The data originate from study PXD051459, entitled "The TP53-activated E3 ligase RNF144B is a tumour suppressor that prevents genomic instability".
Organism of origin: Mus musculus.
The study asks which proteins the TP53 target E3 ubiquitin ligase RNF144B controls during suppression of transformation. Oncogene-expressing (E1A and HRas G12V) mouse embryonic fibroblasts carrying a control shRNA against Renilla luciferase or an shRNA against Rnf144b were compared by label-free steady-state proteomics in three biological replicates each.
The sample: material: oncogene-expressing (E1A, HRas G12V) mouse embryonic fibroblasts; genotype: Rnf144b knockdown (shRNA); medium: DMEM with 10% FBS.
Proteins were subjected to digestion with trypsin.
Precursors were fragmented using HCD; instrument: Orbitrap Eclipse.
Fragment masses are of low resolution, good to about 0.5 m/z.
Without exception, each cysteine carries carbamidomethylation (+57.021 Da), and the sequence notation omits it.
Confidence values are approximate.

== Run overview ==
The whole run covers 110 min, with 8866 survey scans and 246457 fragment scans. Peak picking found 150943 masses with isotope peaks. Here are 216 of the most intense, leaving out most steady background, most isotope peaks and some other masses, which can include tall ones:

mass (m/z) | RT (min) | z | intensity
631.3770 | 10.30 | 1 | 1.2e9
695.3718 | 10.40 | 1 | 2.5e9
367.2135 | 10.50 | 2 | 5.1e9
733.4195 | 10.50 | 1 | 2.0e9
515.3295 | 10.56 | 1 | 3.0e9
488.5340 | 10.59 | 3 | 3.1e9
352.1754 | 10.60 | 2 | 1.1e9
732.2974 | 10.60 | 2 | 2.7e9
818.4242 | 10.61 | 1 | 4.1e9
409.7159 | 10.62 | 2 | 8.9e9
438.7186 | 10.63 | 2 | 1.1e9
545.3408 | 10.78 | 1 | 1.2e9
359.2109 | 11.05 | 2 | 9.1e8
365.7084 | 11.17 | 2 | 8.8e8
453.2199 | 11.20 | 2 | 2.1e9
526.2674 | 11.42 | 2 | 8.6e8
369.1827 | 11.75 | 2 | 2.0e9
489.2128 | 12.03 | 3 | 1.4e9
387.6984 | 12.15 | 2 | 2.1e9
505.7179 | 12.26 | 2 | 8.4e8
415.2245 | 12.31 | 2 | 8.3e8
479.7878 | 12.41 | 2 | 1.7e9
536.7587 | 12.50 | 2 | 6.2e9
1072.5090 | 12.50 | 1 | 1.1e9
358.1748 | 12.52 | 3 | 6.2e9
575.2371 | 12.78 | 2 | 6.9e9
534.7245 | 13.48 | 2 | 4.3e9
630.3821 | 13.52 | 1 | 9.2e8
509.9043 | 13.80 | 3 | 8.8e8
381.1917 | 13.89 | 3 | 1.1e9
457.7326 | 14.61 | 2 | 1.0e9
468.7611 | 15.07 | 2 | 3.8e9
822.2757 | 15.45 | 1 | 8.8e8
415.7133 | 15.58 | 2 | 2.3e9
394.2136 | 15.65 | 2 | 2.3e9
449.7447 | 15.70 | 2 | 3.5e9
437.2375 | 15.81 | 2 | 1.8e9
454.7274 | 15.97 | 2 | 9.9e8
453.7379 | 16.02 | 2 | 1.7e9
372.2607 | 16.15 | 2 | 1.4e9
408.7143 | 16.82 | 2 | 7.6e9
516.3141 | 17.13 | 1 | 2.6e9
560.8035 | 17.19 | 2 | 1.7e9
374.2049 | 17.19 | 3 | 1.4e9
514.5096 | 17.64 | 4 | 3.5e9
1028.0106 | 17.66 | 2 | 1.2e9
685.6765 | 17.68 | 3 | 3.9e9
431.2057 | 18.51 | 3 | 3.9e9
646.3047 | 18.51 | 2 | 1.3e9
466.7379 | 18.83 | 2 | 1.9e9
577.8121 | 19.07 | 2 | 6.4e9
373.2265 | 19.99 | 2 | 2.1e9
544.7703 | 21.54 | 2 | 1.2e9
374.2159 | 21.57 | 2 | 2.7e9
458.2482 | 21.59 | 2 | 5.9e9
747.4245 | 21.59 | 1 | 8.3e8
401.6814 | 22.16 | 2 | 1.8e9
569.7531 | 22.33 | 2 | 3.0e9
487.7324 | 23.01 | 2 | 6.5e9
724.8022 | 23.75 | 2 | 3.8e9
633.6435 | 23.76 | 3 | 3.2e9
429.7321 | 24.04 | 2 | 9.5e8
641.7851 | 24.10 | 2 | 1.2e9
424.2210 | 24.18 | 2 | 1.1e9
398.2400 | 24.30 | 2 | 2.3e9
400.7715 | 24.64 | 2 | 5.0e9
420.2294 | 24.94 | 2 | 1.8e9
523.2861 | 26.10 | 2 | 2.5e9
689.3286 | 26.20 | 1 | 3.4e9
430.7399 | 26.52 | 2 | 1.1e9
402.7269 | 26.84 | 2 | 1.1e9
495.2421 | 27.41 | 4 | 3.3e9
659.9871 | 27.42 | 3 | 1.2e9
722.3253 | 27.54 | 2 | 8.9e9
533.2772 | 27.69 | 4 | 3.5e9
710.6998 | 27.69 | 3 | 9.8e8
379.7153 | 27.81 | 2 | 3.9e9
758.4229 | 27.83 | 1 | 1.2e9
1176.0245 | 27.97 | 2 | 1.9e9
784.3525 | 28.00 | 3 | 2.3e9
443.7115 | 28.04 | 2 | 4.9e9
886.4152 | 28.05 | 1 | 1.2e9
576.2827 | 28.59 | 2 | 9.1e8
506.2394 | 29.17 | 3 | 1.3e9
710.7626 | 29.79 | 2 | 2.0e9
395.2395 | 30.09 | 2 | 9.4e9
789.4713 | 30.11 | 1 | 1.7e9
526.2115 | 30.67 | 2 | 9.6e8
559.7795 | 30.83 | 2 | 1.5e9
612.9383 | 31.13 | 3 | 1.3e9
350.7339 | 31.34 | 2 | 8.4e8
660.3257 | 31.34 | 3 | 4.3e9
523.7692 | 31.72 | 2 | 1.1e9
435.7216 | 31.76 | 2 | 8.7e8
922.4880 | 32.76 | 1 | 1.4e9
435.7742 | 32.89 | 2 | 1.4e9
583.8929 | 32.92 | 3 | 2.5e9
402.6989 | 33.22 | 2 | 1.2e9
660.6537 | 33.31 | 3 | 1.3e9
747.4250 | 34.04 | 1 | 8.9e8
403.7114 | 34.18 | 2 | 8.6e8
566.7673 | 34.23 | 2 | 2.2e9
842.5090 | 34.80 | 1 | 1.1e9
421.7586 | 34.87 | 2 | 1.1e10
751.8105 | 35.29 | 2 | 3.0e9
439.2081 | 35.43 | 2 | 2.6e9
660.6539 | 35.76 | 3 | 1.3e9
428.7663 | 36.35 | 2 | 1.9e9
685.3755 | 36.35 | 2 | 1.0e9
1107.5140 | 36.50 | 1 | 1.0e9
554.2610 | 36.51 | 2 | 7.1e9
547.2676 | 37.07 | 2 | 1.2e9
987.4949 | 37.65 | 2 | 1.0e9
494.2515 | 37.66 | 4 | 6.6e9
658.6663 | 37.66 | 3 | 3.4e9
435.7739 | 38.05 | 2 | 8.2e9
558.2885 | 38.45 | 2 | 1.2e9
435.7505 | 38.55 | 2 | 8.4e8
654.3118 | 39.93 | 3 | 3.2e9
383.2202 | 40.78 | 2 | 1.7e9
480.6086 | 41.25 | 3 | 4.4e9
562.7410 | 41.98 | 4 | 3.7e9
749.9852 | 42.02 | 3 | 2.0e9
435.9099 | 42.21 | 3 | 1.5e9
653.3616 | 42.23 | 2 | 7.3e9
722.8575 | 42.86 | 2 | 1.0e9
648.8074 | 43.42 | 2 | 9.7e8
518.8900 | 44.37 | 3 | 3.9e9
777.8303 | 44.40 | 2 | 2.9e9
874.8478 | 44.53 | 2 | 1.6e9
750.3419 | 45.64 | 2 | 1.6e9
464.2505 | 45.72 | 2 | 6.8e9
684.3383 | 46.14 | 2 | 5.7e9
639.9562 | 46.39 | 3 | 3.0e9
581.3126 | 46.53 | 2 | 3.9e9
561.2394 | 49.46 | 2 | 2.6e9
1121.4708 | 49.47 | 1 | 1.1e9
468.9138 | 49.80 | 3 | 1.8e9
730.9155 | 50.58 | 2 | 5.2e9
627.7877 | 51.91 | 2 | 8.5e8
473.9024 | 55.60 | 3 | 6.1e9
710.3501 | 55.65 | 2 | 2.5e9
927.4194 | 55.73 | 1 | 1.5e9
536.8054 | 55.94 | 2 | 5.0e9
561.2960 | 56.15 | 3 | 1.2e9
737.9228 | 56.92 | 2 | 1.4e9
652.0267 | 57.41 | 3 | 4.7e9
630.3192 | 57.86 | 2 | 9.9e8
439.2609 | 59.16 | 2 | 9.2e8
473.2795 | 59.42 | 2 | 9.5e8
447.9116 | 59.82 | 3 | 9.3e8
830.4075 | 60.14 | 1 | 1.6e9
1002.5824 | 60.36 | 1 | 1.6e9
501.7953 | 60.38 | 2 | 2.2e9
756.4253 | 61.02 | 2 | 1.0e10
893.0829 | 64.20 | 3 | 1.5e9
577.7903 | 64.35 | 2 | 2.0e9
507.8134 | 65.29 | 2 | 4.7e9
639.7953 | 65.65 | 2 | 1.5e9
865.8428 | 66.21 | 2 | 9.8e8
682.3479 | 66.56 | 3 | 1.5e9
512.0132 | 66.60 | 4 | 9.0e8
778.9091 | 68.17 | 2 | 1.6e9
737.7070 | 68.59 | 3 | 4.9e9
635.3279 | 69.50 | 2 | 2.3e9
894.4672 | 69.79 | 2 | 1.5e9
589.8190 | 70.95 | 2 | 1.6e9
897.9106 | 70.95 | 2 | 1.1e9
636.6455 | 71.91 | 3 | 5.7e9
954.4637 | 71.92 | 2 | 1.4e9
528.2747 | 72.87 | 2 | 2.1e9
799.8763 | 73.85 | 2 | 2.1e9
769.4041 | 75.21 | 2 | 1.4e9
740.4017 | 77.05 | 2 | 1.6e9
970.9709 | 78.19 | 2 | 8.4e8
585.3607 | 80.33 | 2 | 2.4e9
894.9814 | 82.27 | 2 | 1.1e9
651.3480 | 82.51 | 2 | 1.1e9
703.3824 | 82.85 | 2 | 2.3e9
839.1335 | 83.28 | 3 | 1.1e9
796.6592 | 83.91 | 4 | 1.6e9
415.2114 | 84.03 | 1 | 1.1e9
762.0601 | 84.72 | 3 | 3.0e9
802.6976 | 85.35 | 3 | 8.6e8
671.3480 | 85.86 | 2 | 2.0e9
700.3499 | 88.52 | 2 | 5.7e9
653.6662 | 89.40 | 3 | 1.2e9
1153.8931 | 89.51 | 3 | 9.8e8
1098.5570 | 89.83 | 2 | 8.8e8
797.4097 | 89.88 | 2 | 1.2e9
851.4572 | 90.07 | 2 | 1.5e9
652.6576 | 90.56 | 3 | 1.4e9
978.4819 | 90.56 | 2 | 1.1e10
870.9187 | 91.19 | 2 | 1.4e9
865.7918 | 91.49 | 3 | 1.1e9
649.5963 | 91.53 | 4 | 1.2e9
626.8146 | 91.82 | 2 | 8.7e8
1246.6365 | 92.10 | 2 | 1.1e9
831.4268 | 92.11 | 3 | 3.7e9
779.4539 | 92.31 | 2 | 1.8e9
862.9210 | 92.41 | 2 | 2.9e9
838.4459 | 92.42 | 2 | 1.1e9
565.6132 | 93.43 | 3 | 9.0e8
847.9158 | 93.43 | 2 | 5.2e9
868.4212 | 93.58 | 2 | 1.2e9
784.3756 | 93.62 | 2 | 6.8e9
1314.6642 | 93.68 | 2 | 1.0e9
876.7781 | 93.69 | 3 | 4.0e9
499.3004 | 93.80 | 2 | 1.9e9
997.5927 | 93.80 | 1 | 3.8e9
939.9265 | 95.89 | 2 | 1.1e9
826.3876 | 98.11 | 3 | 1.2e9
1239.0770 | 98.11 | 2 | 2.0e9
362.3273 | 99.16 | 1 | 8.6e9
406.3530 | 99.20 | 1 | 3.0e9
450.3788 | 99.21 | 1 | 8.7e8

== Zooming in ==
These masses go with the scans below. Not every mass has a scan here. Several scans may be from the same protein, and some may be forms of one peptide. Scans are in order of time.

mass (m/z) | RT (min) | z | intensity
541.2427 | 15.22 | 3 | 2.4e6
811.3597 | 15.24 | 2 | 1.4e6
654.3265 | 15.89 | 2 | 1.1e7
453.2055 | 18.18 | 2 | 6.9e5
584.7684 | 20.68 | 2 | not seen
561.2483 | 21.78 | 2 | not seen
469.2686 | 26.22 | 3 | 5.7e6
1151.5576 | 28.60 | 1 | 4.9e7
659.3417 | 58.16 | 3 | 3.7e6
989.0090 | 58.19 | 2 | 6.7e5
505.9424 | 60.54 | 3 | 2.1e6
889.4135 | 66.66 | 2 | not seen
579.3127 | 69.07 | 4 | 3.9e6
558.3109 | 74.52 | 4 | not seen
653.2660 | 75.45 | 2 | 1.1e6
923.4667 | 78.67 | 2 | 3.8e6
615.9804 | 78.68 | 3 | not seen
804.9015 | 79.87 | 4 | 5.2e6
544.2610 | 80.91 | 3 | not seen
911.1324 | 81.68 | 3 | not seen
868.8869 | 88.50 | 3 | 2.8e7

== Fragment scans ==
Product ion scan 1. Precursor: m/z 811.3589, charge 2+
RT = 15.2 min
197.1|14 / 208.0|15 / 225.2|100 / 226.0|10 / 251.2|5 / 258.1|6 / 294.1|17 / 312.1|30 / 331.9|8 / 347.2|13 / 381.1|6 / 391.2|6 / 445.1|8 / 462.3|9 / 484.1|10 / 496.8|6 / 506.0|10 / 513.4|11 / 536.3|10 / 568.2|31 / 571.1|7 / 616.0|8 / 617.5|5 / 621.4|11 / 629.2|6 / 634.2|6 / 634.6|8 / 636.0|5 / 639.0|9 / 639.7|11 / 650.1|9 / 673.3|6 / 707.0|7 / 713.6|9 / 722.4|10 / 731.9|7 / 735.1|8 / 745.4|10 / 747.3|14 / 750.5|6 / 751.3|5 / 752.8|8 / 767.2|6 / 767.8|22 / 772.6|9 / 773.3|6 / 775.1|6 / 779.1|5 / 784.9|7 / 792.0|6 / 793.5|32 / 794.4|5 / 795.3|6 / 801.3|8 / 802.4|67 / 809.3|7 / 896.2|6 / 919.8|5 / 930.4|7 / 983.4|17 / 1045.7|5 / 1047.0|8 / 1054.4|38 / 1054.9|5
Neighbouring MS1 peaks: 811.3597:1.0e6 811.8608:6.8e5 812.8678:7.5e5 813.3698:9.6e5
Fragment assignments: y3 +LMK 391.2; y4 +D 506.0; y6 +SE 722.4; y7 +S 809.3; y9 +SS 983.4; y10 +A 1054.4; y15++ 767.8; b2 +SH 225.2; b3 +S 312.1; b6 +QGA 568.2; b7 +A 639.0; b3-H2O 294.1; b7-H2O 621.4; b9-H2O 795.3; a2 197.1; parent-H2O++ 802.4
Peptide: SHSQGAASSSSEDLMK (prob. 99%)

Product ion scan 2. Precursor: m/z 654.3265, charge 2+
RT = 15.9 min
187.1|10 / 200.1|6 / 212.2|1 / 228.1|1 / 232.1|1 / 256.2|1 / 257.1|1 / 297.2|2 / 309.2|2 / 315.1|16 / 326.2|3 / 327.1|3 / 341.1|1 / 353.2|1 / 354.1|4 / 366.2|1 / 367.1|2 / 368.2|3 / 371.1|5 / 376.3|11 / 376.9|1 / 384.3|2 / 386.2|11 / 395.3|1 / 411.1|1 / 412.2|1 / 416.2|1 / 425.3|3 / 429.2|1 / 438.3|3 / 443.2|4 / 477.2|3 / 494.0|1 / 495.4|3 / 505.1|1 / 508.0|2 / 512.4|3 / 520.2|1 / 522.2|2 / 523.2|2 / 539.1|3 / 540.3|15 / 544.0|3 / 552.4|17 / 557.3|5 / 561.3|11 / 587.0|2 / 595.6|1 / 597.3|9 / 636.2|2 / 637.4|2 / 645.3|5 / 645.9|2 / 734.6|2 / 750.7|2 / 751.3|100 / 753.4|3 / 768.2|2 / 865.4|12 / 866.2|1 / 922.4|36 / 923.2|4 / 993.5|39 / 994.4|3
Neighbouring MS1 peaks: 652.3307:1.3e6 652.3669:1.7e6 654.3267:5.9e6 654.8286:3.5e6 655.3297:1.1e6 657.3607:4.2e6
Fragment assignments: y2 +GR 232.1; y7 597.3; y9 +PG 751.3; y9++ 376.3; y11 +GN 922.4; y12 +A 993.5; y13++ +Q 561.3; b2 +SV 187.1; b3 +Q 315.1; b6 +AGN 557.3; y6-H2O 522.2; b7-H2O 636.2; y4 or b4 386.2; y6 or b6-NH3 540.3; y10 or b10 865.4; y12 iso1 994.4
Peptide: SVQAGNPGGPGPGGR (prob. 99%)

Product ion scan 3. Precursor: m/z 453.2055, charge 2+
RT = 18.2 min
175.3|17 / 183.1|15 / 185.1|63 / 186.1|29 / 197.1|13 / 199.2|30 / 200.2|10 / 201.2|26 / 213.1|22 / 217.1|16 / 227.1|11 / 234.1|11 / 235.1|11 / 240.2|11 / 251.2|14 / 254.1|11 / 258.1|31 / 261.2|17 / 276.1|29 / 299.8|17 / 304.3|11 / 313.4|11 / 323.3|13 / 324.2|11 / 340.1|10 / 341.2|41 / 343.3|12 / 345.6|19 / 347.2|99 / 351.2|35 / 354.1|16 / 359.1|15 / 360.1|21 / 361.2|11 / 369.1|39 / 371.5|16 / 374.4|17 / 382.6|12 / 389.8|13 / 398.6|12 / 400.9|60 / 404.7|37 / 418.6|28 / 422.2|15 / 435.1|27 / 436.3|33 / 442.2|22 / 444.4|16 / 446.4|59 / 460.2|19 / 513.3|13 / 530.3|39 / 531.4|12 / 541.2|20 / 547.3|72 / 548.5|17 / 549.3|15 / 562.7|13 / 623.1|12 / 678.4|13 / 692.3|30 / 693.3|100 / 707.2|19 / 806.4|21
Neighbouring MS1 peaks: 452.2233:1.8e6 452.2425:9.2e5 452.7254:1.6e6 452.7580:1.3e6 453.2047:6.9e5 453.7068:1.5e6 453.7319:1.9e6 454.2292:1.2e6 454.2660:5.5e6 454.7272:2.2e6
Fragment assignments: y2 +EK 276.1; y3 +A 347.2; y4 +V 446.4; y5 +T 547.3; y6 +C 707.2; b2 +(-17.03)-QS 199.2; b3 +C 359.1; b4 +T 460.2; b3-H2O 341.2; b4-H2O 442.2; b5-H2O 541.2; parent-H2O++ 444.4; y5 iso1 548.5
Peptide: (-17.03)-QSCTVAEK (prob. 98%)

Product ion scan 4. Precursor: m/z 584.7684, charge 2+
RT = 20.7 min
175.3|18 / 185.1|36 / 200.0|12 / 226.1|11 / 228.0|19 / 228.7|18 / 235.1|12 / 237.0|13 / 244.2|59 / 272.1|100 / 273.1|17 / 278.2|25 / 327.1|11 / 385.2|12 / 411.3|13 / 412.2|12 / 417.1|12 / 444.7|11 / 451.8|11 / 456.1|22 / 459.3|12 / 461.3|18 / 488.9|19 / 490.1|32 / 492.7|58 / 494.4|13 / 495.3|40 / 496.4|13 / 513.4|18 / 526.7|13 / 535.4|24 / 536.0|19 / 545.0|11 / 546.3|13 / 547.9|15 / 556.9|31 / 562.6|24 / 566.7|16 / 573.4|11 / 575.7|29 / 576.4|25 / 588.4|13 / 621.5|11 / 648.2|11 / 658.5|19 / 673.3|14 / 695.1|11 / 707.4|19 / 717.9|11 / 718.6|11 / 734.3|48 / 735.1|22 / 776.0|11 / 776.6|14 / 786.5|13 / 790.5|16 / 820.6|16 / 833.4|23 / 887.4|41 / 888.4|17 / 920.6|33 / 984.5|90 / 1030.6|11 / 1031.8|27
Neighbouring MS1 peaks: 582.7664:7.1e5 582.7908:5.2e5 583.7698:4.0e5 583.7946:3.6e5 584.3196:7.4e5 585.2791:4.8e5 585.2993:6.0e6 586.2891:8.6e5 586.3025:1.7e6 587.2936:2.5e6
Fragment assignments: y2 +MK 278.2; y8 887.4; y9 +P 984.5; y9++ 492.7; b2 +SP 185.1; parent-H2O++ 575.7; y8 iso1 888.4
Peptide: SPPPN(+0.98)ADPNMK (prob. 90%); else SPPPNADPN(+0.98)MK (prob. 10%)

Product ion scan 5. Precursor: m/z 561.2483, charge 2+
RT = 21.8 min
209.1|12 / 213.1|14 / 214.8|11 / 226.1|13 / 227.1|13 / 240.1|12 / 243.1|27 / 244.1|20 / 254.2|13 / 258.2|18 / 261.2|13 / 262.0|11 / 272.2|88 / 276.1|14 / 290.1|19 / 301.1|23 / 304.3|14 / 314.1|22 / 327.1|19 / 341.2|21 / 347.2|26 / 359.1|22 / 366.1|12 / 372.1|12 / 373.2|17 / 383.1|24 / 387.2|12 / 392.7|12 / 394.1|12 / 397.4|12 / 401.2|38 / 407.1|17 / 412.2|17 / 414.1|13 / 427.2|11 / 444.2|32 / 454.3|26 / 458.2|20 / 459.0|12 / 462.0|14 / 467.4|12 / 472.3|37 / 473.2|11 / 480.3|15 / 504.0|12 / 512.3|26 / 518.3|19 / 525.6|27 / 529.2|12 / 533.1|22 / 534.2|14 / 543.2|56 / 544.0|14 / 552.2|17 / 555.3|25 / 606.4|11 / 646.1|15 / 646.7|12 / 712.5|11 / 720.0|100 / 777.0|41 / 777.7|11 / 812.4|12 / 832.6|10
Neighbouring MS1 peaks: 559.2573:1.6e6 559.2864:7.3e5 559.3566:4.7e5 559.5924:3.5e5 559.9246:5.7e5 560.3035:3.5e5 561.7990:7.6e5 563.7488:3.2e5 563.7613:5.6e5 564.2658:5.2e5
Fragment assignments: y2 +DR 290.1; y3 +G 347.2; y4 +D 462.0; y5 +A 533.1; y6 +L 646.1; y7 +M 777.0; b3-H2O 327.1; b4-H2O 458.2; y8-H2O++ or y4-H2O 444.2; parent-H2O++ 552.2
Peptide: ESQMLADGDR (prob. 90%)

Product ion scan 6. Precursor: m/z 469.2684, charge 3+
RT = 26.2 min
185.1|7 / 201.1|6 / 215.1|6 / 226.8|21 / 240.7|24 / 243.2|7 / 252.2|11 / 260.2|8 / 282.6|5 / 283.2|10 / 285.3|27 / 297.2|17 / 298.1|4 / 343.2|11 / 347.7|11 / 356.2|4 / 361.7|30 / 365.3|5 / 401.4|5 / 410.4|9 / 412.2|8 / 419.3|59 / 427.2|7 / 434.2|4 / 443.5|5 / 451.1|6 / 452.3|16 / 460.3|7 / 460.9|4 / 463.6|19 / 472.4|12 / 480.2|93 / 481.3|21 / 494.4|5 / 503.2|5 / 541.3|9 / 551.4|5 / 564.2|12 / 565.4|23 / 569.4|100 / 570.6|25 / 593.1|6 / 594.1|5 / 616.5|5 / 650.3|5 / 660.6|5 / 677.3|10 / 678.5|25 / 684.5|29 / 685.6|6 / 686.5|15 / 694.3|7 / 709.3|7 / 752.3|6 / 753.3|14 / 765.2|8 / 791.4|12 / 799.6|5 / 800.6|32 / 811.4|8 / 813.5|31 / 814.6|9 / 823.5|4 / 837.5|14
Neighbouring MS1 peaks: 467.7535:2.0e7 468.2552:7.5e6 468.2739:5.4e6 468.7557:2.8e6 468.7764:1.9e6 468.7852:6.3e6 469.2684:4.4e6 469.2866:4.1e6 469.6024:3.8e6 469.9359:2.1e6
Fragment assignments: y3 +LIR 401.4; y4 +A 472.4; y5 +P 569.4; y5++ 285.3; y6 +D 684.5; y7 +E 813.5; b4 480.2; b4++ 240.7; b5++ +I 297.2; b6++ +E 361.7; b7 +D 837.5; b7++ 419.3; b7-H2O++ 410.4; a5 565.4; b3 or y6++ 343.2; b4 iso1 481.3; y5 iso1 570.6; y6 iso1 685.6; y7 iso1 814.6
Peptide: RVSHIEDPALIR (prob. 99%)

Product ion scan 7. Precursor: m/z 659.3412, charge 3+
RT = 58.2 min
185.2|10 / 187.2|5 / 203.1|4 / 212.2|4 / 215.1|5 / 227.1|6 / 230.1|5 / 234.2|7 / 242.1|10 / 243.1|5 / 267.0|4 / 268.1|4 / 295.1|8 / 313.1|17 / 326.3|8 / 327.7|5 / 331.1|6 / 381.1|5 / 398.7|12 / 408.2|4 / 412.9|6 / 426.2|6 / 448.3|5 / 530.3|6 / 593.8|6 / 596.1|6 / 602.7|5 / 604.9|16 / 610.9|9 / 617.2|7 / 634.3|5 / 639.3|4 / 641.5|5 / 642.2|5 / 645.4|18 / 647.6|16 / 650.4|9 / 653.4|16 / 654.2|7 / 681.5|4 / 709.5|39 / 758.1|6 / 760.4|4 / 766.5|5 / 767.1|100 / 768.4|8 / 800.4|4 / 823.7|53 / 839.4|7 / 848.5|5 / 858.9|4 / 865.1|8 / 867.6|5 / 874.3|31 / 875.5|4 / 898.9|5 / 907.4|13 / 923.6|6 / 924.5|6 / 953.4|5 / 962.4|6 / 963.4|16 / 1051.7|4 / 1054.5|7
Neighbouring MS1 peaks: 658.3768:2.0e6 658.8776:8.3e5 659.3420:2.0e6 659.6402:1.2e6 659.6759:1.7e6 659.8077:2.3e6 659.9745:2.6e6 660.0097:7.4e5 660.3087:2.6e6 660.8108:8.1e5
Fragment assignments: y2 +SK 234.2; y7 800.4; y12++ 645.4; y14++ +GA 709.5; y15++ +D 767.1; y16++ +I 823.7; y17++ +T 874.3; y18++ +T 924.5; b3 +GAT 230.1; b4 +T 331.1; b3-H2O 212.2; b4-H2O 313.1; b5-H2O 426.2; parent-H2O+++ 653.4
Peptide: GATTIDGAGFGIDRPAELSK (prob. 90%)

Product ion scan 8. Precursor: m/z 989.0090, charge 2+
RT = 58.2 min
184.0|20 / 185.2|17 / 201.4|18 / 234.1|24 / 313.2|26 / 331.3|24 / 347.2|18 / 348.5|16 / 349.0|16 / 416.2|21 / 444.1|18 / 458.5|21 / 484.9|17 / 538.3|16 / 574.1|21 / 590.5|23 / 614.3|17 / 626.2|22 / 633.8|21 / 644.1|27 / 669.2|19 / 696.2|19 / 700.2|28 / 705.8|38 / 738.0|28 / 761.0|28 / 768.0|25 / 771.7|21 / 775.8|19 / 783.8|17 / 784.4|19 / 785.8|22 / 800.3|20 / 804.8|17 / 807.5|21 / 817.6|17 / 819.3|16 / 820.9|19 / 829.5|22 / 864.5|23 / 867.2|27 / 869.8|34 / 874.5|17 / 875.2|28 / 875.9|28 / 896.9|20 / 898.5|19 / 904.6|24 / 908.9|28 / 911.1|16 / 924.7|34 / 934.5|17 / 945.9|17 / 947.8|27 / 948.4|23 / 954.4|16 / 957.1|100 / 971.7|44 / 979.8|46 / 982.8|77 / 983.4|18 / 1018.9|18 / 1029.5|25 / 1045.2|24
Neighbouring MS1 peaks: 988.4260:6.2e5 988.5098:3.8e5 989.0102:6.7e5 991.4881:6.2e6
Fragment assignments: y2 +SK 234.1; y3 +L 347.2; y7 800.3; y18++ 924.7; b4 331.3; b5 +I 444.1; b11 948.4; y8-NH3 898.5; b4-H2O 313.2; b8-H2O 669.2; a5 416.2; parent-H2O++ 979.8
Peptide: GATTIDGAGFGIDRPAELSK with an M+1 precursor (prob. 45%)

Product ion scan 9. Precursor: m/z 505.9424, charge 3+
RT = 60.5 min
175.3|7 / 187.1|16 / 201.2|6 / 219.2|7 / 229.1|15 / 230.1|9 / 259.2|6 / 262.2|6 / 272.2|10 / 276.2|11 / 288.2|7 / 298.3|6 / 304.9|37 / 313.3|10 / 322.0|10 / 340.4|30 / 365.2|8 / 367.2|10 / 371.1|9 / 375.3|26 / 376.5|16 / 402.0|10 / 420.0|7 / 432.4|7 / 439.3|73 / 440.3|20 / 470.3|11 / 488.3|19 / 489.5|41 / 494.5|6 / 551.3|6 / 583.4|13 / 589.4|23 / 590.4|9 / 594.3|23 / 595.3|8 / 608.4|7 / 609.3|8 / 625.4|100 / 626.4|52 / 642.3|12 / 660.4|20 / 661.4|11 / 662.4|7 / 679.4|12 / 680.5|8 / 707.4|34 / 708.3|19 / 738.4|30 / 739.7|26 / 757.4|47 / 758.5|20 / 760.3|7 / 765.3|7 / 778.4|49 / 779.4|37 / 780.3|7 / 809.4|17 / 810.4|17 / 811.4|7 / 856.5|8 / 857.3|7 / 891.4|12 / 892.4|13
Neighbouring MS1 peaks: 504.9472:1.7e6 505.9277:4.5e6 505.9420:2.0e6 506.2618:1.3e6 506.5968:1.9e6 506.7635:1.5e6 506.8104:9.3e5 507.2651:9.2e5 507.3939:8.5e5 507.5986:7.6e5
Fragment assignments: y2 +SR 262.2; y3 +L 375.3; y4 +I 488.3; y5 +T 589.4; y6 +A 660.4; b2 +RD 272.2; b4 +VV 470.3; b6 +GN(+0.98) 642.3; b7 +D 757.4; b8 +V 856.5; b6-NH3 625.4; y5 iso1 590.4; b6-NH3 iso1 626.4; y6 iso1 661.4; b7 iso1 758.5
Peptide: RDVVGN(+0.98)DVATILSR (prob. 95%)

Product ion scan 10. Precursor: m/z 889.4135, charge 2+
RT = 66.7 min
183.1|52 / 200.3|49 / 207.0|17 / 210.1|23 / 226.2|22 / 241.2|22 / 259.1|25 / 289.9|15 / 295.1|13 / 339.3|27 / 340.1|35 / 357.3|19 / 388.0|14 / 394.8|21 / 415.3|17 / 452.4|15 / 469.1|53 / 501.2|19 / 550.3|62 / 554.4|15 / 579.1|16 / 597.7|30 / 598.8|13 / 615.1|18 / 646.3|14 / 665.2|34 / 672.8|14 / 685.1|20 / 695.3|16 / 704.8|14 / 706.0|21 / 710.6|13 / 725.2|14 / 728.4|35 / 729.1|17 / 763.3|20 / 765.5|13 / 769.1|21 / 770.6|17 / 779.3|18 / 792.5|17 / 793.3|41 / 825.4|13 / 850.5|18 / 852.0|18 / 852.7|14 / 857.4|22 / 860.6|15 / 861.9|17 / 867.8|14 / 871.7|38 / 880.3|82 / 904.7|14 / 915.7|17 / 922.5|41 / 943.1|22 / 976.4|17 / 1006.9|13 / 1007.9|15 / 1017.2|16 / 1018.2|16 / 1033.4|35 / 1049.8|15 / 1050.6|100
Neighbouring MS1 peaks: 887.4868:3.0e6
Fragment assignments: y4 550.3; y5 +D 665.2; y6 +Q 793.3; y7 +E 922.5; y8 +Q 1050.6; y13++ 825.4; b3 +QVE 357.3; b6 +EEL 728.4; b2-H2O 210.1; b3-H2O 339.3; b3-NH3 340.1; b4-NH3 469.1; a2 200.3; parent-H2O++ 880.3
Peptide: QVEEELQEQDFLDR (prob. 99%)

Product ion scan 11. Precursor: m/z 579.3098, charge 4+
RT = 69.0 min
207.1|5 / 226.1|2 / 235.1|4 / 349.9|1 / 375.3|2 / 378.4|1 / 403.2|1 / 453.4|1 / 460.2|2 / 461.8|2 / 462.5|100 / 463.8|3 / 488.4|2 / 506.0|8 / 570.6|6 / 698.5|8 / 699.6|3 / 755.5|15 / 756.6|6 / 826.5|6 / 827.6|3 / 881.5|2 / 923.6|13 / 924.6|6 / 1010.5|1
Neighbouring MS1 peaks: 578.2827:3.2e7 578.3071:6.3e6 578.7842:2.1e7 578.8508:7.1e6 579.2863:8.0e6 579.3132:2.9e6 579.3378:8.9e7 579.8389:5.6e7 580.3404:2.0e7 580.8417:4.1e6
Fragment assignments: none made
Peptide: unassigned

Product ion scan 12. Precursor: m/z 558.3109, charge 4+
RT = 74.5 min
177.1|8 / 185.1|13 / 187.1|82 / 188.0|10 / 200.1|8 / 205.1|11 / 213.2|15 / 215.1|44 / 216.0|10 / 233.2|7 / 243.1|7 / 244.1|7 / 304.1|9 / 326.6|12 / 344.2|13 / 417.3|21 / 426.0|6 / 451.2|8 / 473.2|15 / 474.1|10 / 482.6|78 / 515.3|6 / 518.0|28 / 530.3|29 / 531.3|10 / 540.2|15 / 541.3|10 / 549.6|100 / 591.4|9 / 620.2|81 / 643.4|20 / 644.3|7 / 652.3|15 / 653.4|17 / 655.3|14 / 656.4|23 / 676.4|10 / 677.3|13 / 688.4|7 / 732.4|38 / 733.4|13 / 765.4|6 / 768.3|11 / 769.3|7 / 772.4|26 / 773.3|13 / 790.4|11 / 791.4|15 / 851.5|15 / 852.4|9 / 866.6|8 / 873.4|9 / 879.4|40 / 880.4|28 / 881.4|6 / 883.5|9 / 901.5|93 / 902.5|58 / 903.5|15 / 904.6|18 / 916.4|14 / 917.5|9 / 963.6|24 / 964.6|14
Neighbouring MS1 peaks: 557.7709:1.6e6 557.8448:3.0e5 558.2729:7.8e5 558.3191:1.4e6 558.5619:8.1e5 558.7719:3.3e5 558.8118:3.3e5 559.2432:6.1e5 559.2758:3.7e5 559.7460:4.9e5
Fragment assignments: y4 515.3; y5 +H 652.3; y6 +I 765.4; y7 +T 866.6; y8 +P 963.6; y8++ 482.6; y9++ +A 518.0; y10++ +F 591.4; y11++ +G 620.2; y12++ +I 676.4; y18+++ 643.4; b2 +RF 304.1; b3 +L 417.3; b7 732.4; b8 +F 879.4; a8 851.5; b8 iso1 880.4; y8 iso1 964.6
Peptide: RFLNSGGFIGFAPTIHQIVR (prob. 99%)

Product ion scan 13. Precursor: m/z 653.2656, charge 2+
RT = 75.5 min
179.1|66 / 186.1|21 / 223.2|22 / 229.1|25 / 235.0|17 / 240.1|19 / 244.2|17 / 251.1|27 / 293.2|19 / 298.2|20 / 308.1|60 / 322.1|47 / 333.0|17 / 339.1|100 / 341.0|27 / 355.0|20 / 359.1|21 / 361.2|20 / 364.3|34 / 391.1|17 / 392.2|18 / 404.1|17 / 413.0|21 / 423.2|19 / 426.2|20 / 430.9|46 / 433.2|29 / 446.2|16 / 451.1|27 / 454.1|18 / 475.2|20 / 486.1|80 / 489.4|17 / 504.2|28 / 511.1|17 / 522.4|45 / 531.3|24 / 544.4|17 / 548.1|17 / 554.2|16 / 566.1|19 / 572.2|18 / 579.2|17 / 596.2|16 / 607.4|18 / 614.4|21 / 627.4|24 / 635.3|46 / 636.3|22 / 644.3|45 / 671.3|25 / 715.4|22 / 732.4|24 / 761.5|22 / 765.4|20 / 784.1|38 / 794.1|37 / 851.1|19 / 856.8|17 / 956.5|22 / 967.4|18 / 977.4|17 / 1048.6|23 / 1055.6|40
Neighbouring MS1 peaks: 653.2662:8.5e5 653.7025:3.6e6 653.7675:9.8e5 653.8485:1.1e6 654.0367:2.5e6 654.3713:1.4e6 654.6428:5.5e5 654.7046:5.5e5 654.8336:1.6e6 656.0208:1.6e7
Fragment assignments: y1 +C 179.1; y2 +C 339.1; y3 +F 486.1; y5 +GQ 671.3; b3 +SAY 322.1; b4 +E 451.1; b6 +AL 635.3; b9 +GQF 967.4; y4-H2O 596.2; b4-H2O 433.2; b5-H2O 504.2; a4 423.2; parent-H2O++ 644.3; b6 iso1 636.3
Peptide: SAYEALGQFCC (prob. 99%)

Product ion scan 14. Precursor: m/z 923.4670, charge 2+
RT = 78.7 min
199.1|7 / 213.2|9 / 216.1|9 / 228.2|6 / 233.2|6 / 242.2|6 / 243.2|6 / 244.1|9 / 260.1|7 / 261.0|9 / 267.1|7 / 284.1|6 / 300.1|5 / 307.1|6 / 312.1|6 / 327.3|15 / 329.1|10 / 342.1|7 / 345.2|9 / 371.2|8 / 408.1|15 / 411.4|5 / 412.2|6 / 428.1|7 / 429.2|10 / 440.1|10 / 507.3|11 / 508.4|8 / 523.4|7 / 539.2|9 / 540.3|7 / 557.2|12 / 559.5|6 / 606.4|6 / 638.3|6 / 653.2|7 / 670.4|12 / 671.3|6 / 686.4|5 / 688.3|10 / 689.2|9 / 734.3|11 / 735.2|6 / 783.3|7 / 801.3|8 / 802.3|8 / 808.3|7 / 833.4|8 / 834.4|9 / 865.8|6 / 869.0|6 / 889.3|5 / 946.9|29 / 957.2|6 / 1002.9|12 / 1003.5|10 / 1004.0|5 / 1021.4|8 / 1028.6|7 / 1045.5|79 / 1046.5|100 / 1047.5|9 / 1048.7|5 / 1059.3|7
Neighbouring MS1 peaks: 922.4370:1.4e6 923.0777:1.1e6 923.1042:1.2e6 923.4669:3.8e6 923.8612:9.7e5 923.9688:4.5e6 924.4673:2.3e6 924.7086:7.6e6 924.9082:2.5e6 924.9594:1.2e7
Fragment assignments: y2 +CK 307.1; y3 +T 408.1; y4 +V 507.3; y5 +V 606.4; y7 +GA 734.3; y8 +V 833.4; y10 +PD 1045.5; y10++ 523.4; b6 688.3; b7 +L 801.3; y10-NH3 1028.6; b2-H2O 213.2; b3-H2O 342.1; b4-H2O 429.2; b5-H2O 557.2; b6-H2O 670.4; b7-H2O 783.3; y7 iso1 735.2
Peptide: ETESQLLPDVGAVVTCK (prob. 99%)

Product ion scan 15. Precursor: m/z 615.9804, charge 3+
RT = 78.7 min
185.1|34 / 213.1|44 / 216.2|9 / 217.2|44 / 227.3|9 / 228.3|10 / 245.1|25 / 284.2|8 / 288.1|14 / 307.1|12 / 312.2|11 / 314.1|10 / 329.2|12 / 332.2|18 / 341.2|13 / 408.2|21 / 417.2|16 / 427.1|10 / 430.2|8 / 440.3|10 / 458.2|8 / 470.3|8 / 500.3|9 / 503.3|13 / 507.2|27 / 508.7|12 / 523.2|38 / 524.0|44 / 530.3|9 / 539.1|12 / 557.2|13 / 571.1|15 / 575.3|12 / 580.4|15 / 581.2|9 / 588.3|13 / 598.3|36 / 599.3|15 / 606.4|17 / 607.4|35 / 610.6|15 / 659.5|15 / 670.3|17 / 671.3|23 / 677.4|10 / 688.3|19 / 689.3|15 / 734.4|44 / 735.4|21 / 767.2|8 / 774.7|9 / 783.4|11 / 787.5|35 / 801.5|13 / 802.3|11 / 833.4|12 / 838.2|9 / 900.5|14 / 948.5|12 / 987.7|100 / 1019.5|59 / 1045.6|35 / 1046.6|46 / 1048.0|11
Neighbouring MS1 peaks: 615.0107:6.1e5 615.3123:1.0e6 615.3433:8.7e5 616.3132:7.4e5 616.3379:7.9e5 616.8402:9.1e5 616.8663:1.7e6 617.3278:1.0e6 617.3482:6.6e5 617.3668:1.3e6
Same neutral mass as scan 14, at another charge and at about the same time. The peaks in common include scan 14's y2, y3, y4, y5, y7, y8, y10 and y10++.
Fragment assignments: y2 +CK 307.1; y3 +T 408.2; y4 +V 507.2; y5 +V 606.4; y6 +A 677.4; y7 +G 734.4; y8 +V 833.4; y8++ 417.2; y9 +D 948.5; y10 +P 1045.6; y10++ 523.2; b5 575.3; b6 +L 688.3; b7 +L 801.5; y5-H2O 588.3; b2-H2O 213.1; b6-NH3 671.3; b7-H2O 783.4; a3 332.2; b5-H2O or b10++ 557.2; b6-H2O or b13++ 670.3; y7 iso1 735.4
Peptide: ETESQLLPDVGAVVTCK (prob. 99%)

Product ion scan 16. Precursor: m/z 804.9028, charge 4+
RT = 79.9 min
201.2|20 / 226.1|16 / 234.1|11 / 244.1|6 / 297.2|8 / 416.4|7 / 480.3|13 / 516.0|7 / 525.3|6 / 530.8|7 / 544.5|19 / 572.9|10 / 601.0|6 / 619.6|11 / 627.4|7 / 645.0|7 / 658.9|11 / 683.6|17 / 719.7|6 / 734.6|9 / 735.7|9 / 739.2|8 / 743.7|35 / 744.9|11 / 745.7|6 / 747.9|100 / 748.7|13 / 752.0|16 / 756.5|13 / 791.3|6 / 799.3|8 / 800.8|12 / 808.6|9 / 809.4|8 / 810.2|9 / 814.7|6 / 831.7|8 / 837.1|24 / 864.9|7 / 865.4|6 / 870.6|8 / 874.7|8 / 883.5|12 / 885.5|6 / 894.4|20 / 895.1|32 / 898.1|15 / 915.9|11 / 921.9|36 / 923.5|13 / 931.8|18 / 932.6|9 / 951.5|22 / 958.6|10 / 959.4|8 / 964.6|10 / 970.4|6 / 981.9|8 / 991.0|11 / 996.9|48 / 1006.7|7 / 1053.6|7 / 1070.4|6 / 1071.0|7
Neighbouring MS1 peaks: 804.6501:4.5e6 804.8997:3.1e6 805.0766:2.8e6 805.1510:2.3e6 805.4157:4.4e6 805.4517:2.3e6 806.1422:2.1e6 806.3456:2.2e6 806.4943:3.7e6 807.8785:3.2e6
Fragment assignments: y2 +SK 234.1; y7 791.3; y10++ +SHE 572.9; y14++ 752.0; y15++ +L 808.6; y16++ +G 837.1; y17++ +N(+0.98) 894.4; y24+++ 864.9; y25+++ +V 898.1; y26+++ +A 921.9; y28+++ +PQ 996.9; b5 525.3; y17-H2O++ 885.5; a2 201.2
Peptide: DLPQAVGHLQQQLN(+0.98)GLSVGDSHESEDILSK with an M+1 precursor (prob. 60%)

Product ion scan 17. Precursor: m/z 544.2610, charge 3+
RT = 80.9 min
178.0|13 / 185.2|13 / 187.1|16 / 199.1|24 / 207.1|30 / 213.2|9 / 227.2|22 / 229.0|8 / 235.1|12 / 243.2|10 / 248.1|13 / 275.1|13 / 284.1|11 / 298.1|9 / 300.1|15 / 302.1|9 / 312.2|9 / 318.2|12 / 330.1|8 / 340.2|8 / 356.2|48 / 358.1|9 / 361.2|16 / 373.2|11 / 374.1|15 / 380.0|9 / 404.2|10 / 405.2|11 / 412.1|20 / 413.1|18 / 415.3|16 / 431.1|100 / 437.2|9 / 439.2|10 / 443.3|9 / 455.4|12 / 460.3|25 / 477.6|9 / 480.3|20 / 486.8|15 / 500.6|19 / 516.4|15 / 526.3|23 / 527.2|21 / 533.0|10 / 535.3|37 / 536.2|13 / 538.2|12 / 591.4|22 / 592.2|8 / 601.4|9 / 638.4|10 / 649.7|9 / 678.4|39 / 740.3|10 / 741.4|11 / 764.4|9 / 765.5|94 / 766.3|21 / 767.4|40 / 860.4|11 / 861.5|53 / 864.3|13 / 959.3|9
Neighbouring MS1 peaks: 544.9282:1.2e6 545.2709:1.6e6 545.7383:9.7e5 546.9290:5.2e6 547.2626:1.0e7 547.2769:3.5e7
Fragment assignments: y3++ +HTR 207.1; y8 860.4; y8++ 431.1; b3 +DQE 373.2; b13++ 678.4; b3-NH3 356.2; y9++ or b9++ 480.3; y5 or b5 601.4; b9 or y9 959.3
Peptide: DQEIDAVTSATSHTR (prob. 99%)

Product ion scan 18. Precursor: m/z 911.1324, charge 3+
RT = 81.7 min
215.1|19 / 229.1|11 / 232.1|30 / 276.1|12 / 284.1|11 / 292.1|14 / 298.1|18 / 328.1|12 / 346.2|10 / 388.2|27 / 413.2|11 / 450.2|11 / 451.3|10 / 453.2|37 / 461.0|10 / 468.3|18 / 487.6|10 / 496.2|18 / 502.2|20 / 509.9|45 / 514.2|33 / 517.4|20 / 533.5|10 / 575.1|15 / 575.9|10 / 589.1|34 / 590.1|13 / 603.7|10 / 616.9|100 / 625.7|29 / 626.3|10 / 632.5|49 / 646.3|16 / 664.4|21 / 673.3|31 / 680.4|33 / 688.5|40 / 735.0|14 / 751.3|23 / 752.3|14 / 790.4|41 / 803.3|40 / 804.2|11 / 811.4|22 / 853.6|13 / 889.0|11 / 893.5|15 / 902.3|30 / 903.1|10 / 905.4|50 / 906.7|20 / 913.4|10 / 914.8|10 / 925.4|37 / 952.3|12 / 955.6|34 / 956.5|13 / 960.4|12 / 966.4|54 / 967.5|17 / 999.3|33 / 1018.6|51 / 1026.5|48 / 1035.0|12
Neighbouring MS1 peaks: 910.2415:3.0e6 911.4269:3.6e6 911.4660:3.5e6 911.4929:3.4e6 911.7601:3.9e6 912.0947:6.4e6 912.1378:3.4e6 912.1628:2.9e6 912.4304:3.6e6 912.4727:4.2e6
Fragment assignments: y2 +TR 276.1; y4 +PE 502.2; y5 +S 589.1; y6 +V 688.5; y7 +D 803.3; y8 +Y 966.4; y11++ +PAE 632.5; y16++ 889.0; b2 +YK 292.1; b9 955.6; b14++ 735.0; y3-NH3 388.2; parent-H2O+++ 905.4; y5 iso1 590.1; y7 iso1 804.2; b9 iso1 956.5; y8 iso1 967.5
Peptide: YKPAPLATLPSTLDPAEYDVSPETR (prob. 90%)

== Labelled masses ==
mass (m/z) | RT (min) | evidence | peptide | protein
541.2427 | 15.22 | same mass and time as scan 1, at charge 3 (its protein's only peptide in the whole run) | SHSQGAASSSSEDLMK | Gga1 (rests on one peptide)
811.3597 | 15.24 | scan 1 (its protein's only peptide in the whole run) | SHSQGAASSSSEDLMK | Gga1 (rests on one peptide)
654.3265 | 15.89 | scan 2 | SVQAGNPGGPGPGGR | Fubp1
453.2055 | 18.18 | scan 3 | (-17.03)-QSCTVAEK | Ipo4
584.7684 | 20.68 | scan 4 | SPPPN(+0.98)ADPNMK (site uncertain) | Fubp1
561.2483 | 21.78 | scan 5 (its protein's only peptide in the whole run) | ESQMLADGDR | Mideas (rests on one peptide)
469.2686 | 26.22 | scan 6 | RVSHIEDPALIR | Ndufb4
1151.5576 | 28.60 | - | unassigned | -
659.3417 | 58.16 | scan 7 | GATTIDGAGFGIDRPAELSK | Sugp1
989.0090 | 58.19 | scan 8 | GATTIDGAGFGIDRPAELSK with an M+1 precursor (only a guess) | Sugp1, if the peptide is right
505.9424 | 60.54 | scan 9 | RDVVGN(+0.98)DVATILSR | Wasf2
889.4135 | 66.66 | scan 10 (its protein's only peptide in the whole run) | QVEEELQEQDFLDR | Paip2b (rests on one peptide)
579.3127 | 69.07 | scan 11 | unassigned | -
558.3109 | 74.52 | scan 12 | RFLNSGGFIGFAPTIHQIVR | Plod3
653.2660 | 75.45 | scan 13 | SAYEALGQFCC | Ipo4
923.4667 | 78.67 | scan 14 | ETESQLLPDVGAVVTCK | Exosc1
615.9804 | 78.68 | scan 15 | ETESQLLPDVGAVVTCK | Exosc1
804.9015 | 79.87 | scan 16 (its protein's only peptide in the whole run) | DLPQAVGHLQQQLN(+0.98)GLSVGDSHESEDILSK with an M+1 precursor (uncertain) | Paip2b, if the peptide is right (rests on one peptide)
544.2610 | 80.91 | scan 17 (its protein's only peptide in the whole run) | DQEIDAVTSATSHTR | Fbf1 (rests on one peptide)
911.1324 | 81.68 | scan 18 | YKPAPLATLPSTLDPAEYDVSPETR | Ndufb4
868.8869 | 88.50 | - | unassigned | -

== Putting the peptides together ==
- Scans 2 and 4: 2 peptides of Far upstream element-binding protein 1 (Fubp1, Q91WJ8). These scans cover residues 341-355 and 411-421 of its 651 residues.
- Scans 3 and 13: 2 peptides of Importin-4 (Ipo4, Q8VI75). These scans cover residues 717-727 and 869-876 of its 1082 residues.
- Scans 6 and 18: 2 peptides of NADH dehydrogenase [ubiquinone] 1 beta subcomplex subunit 4 (Ndufb4, Q9CQC7). These scans cover residues 6-30 and 56-67 of its 129 residues.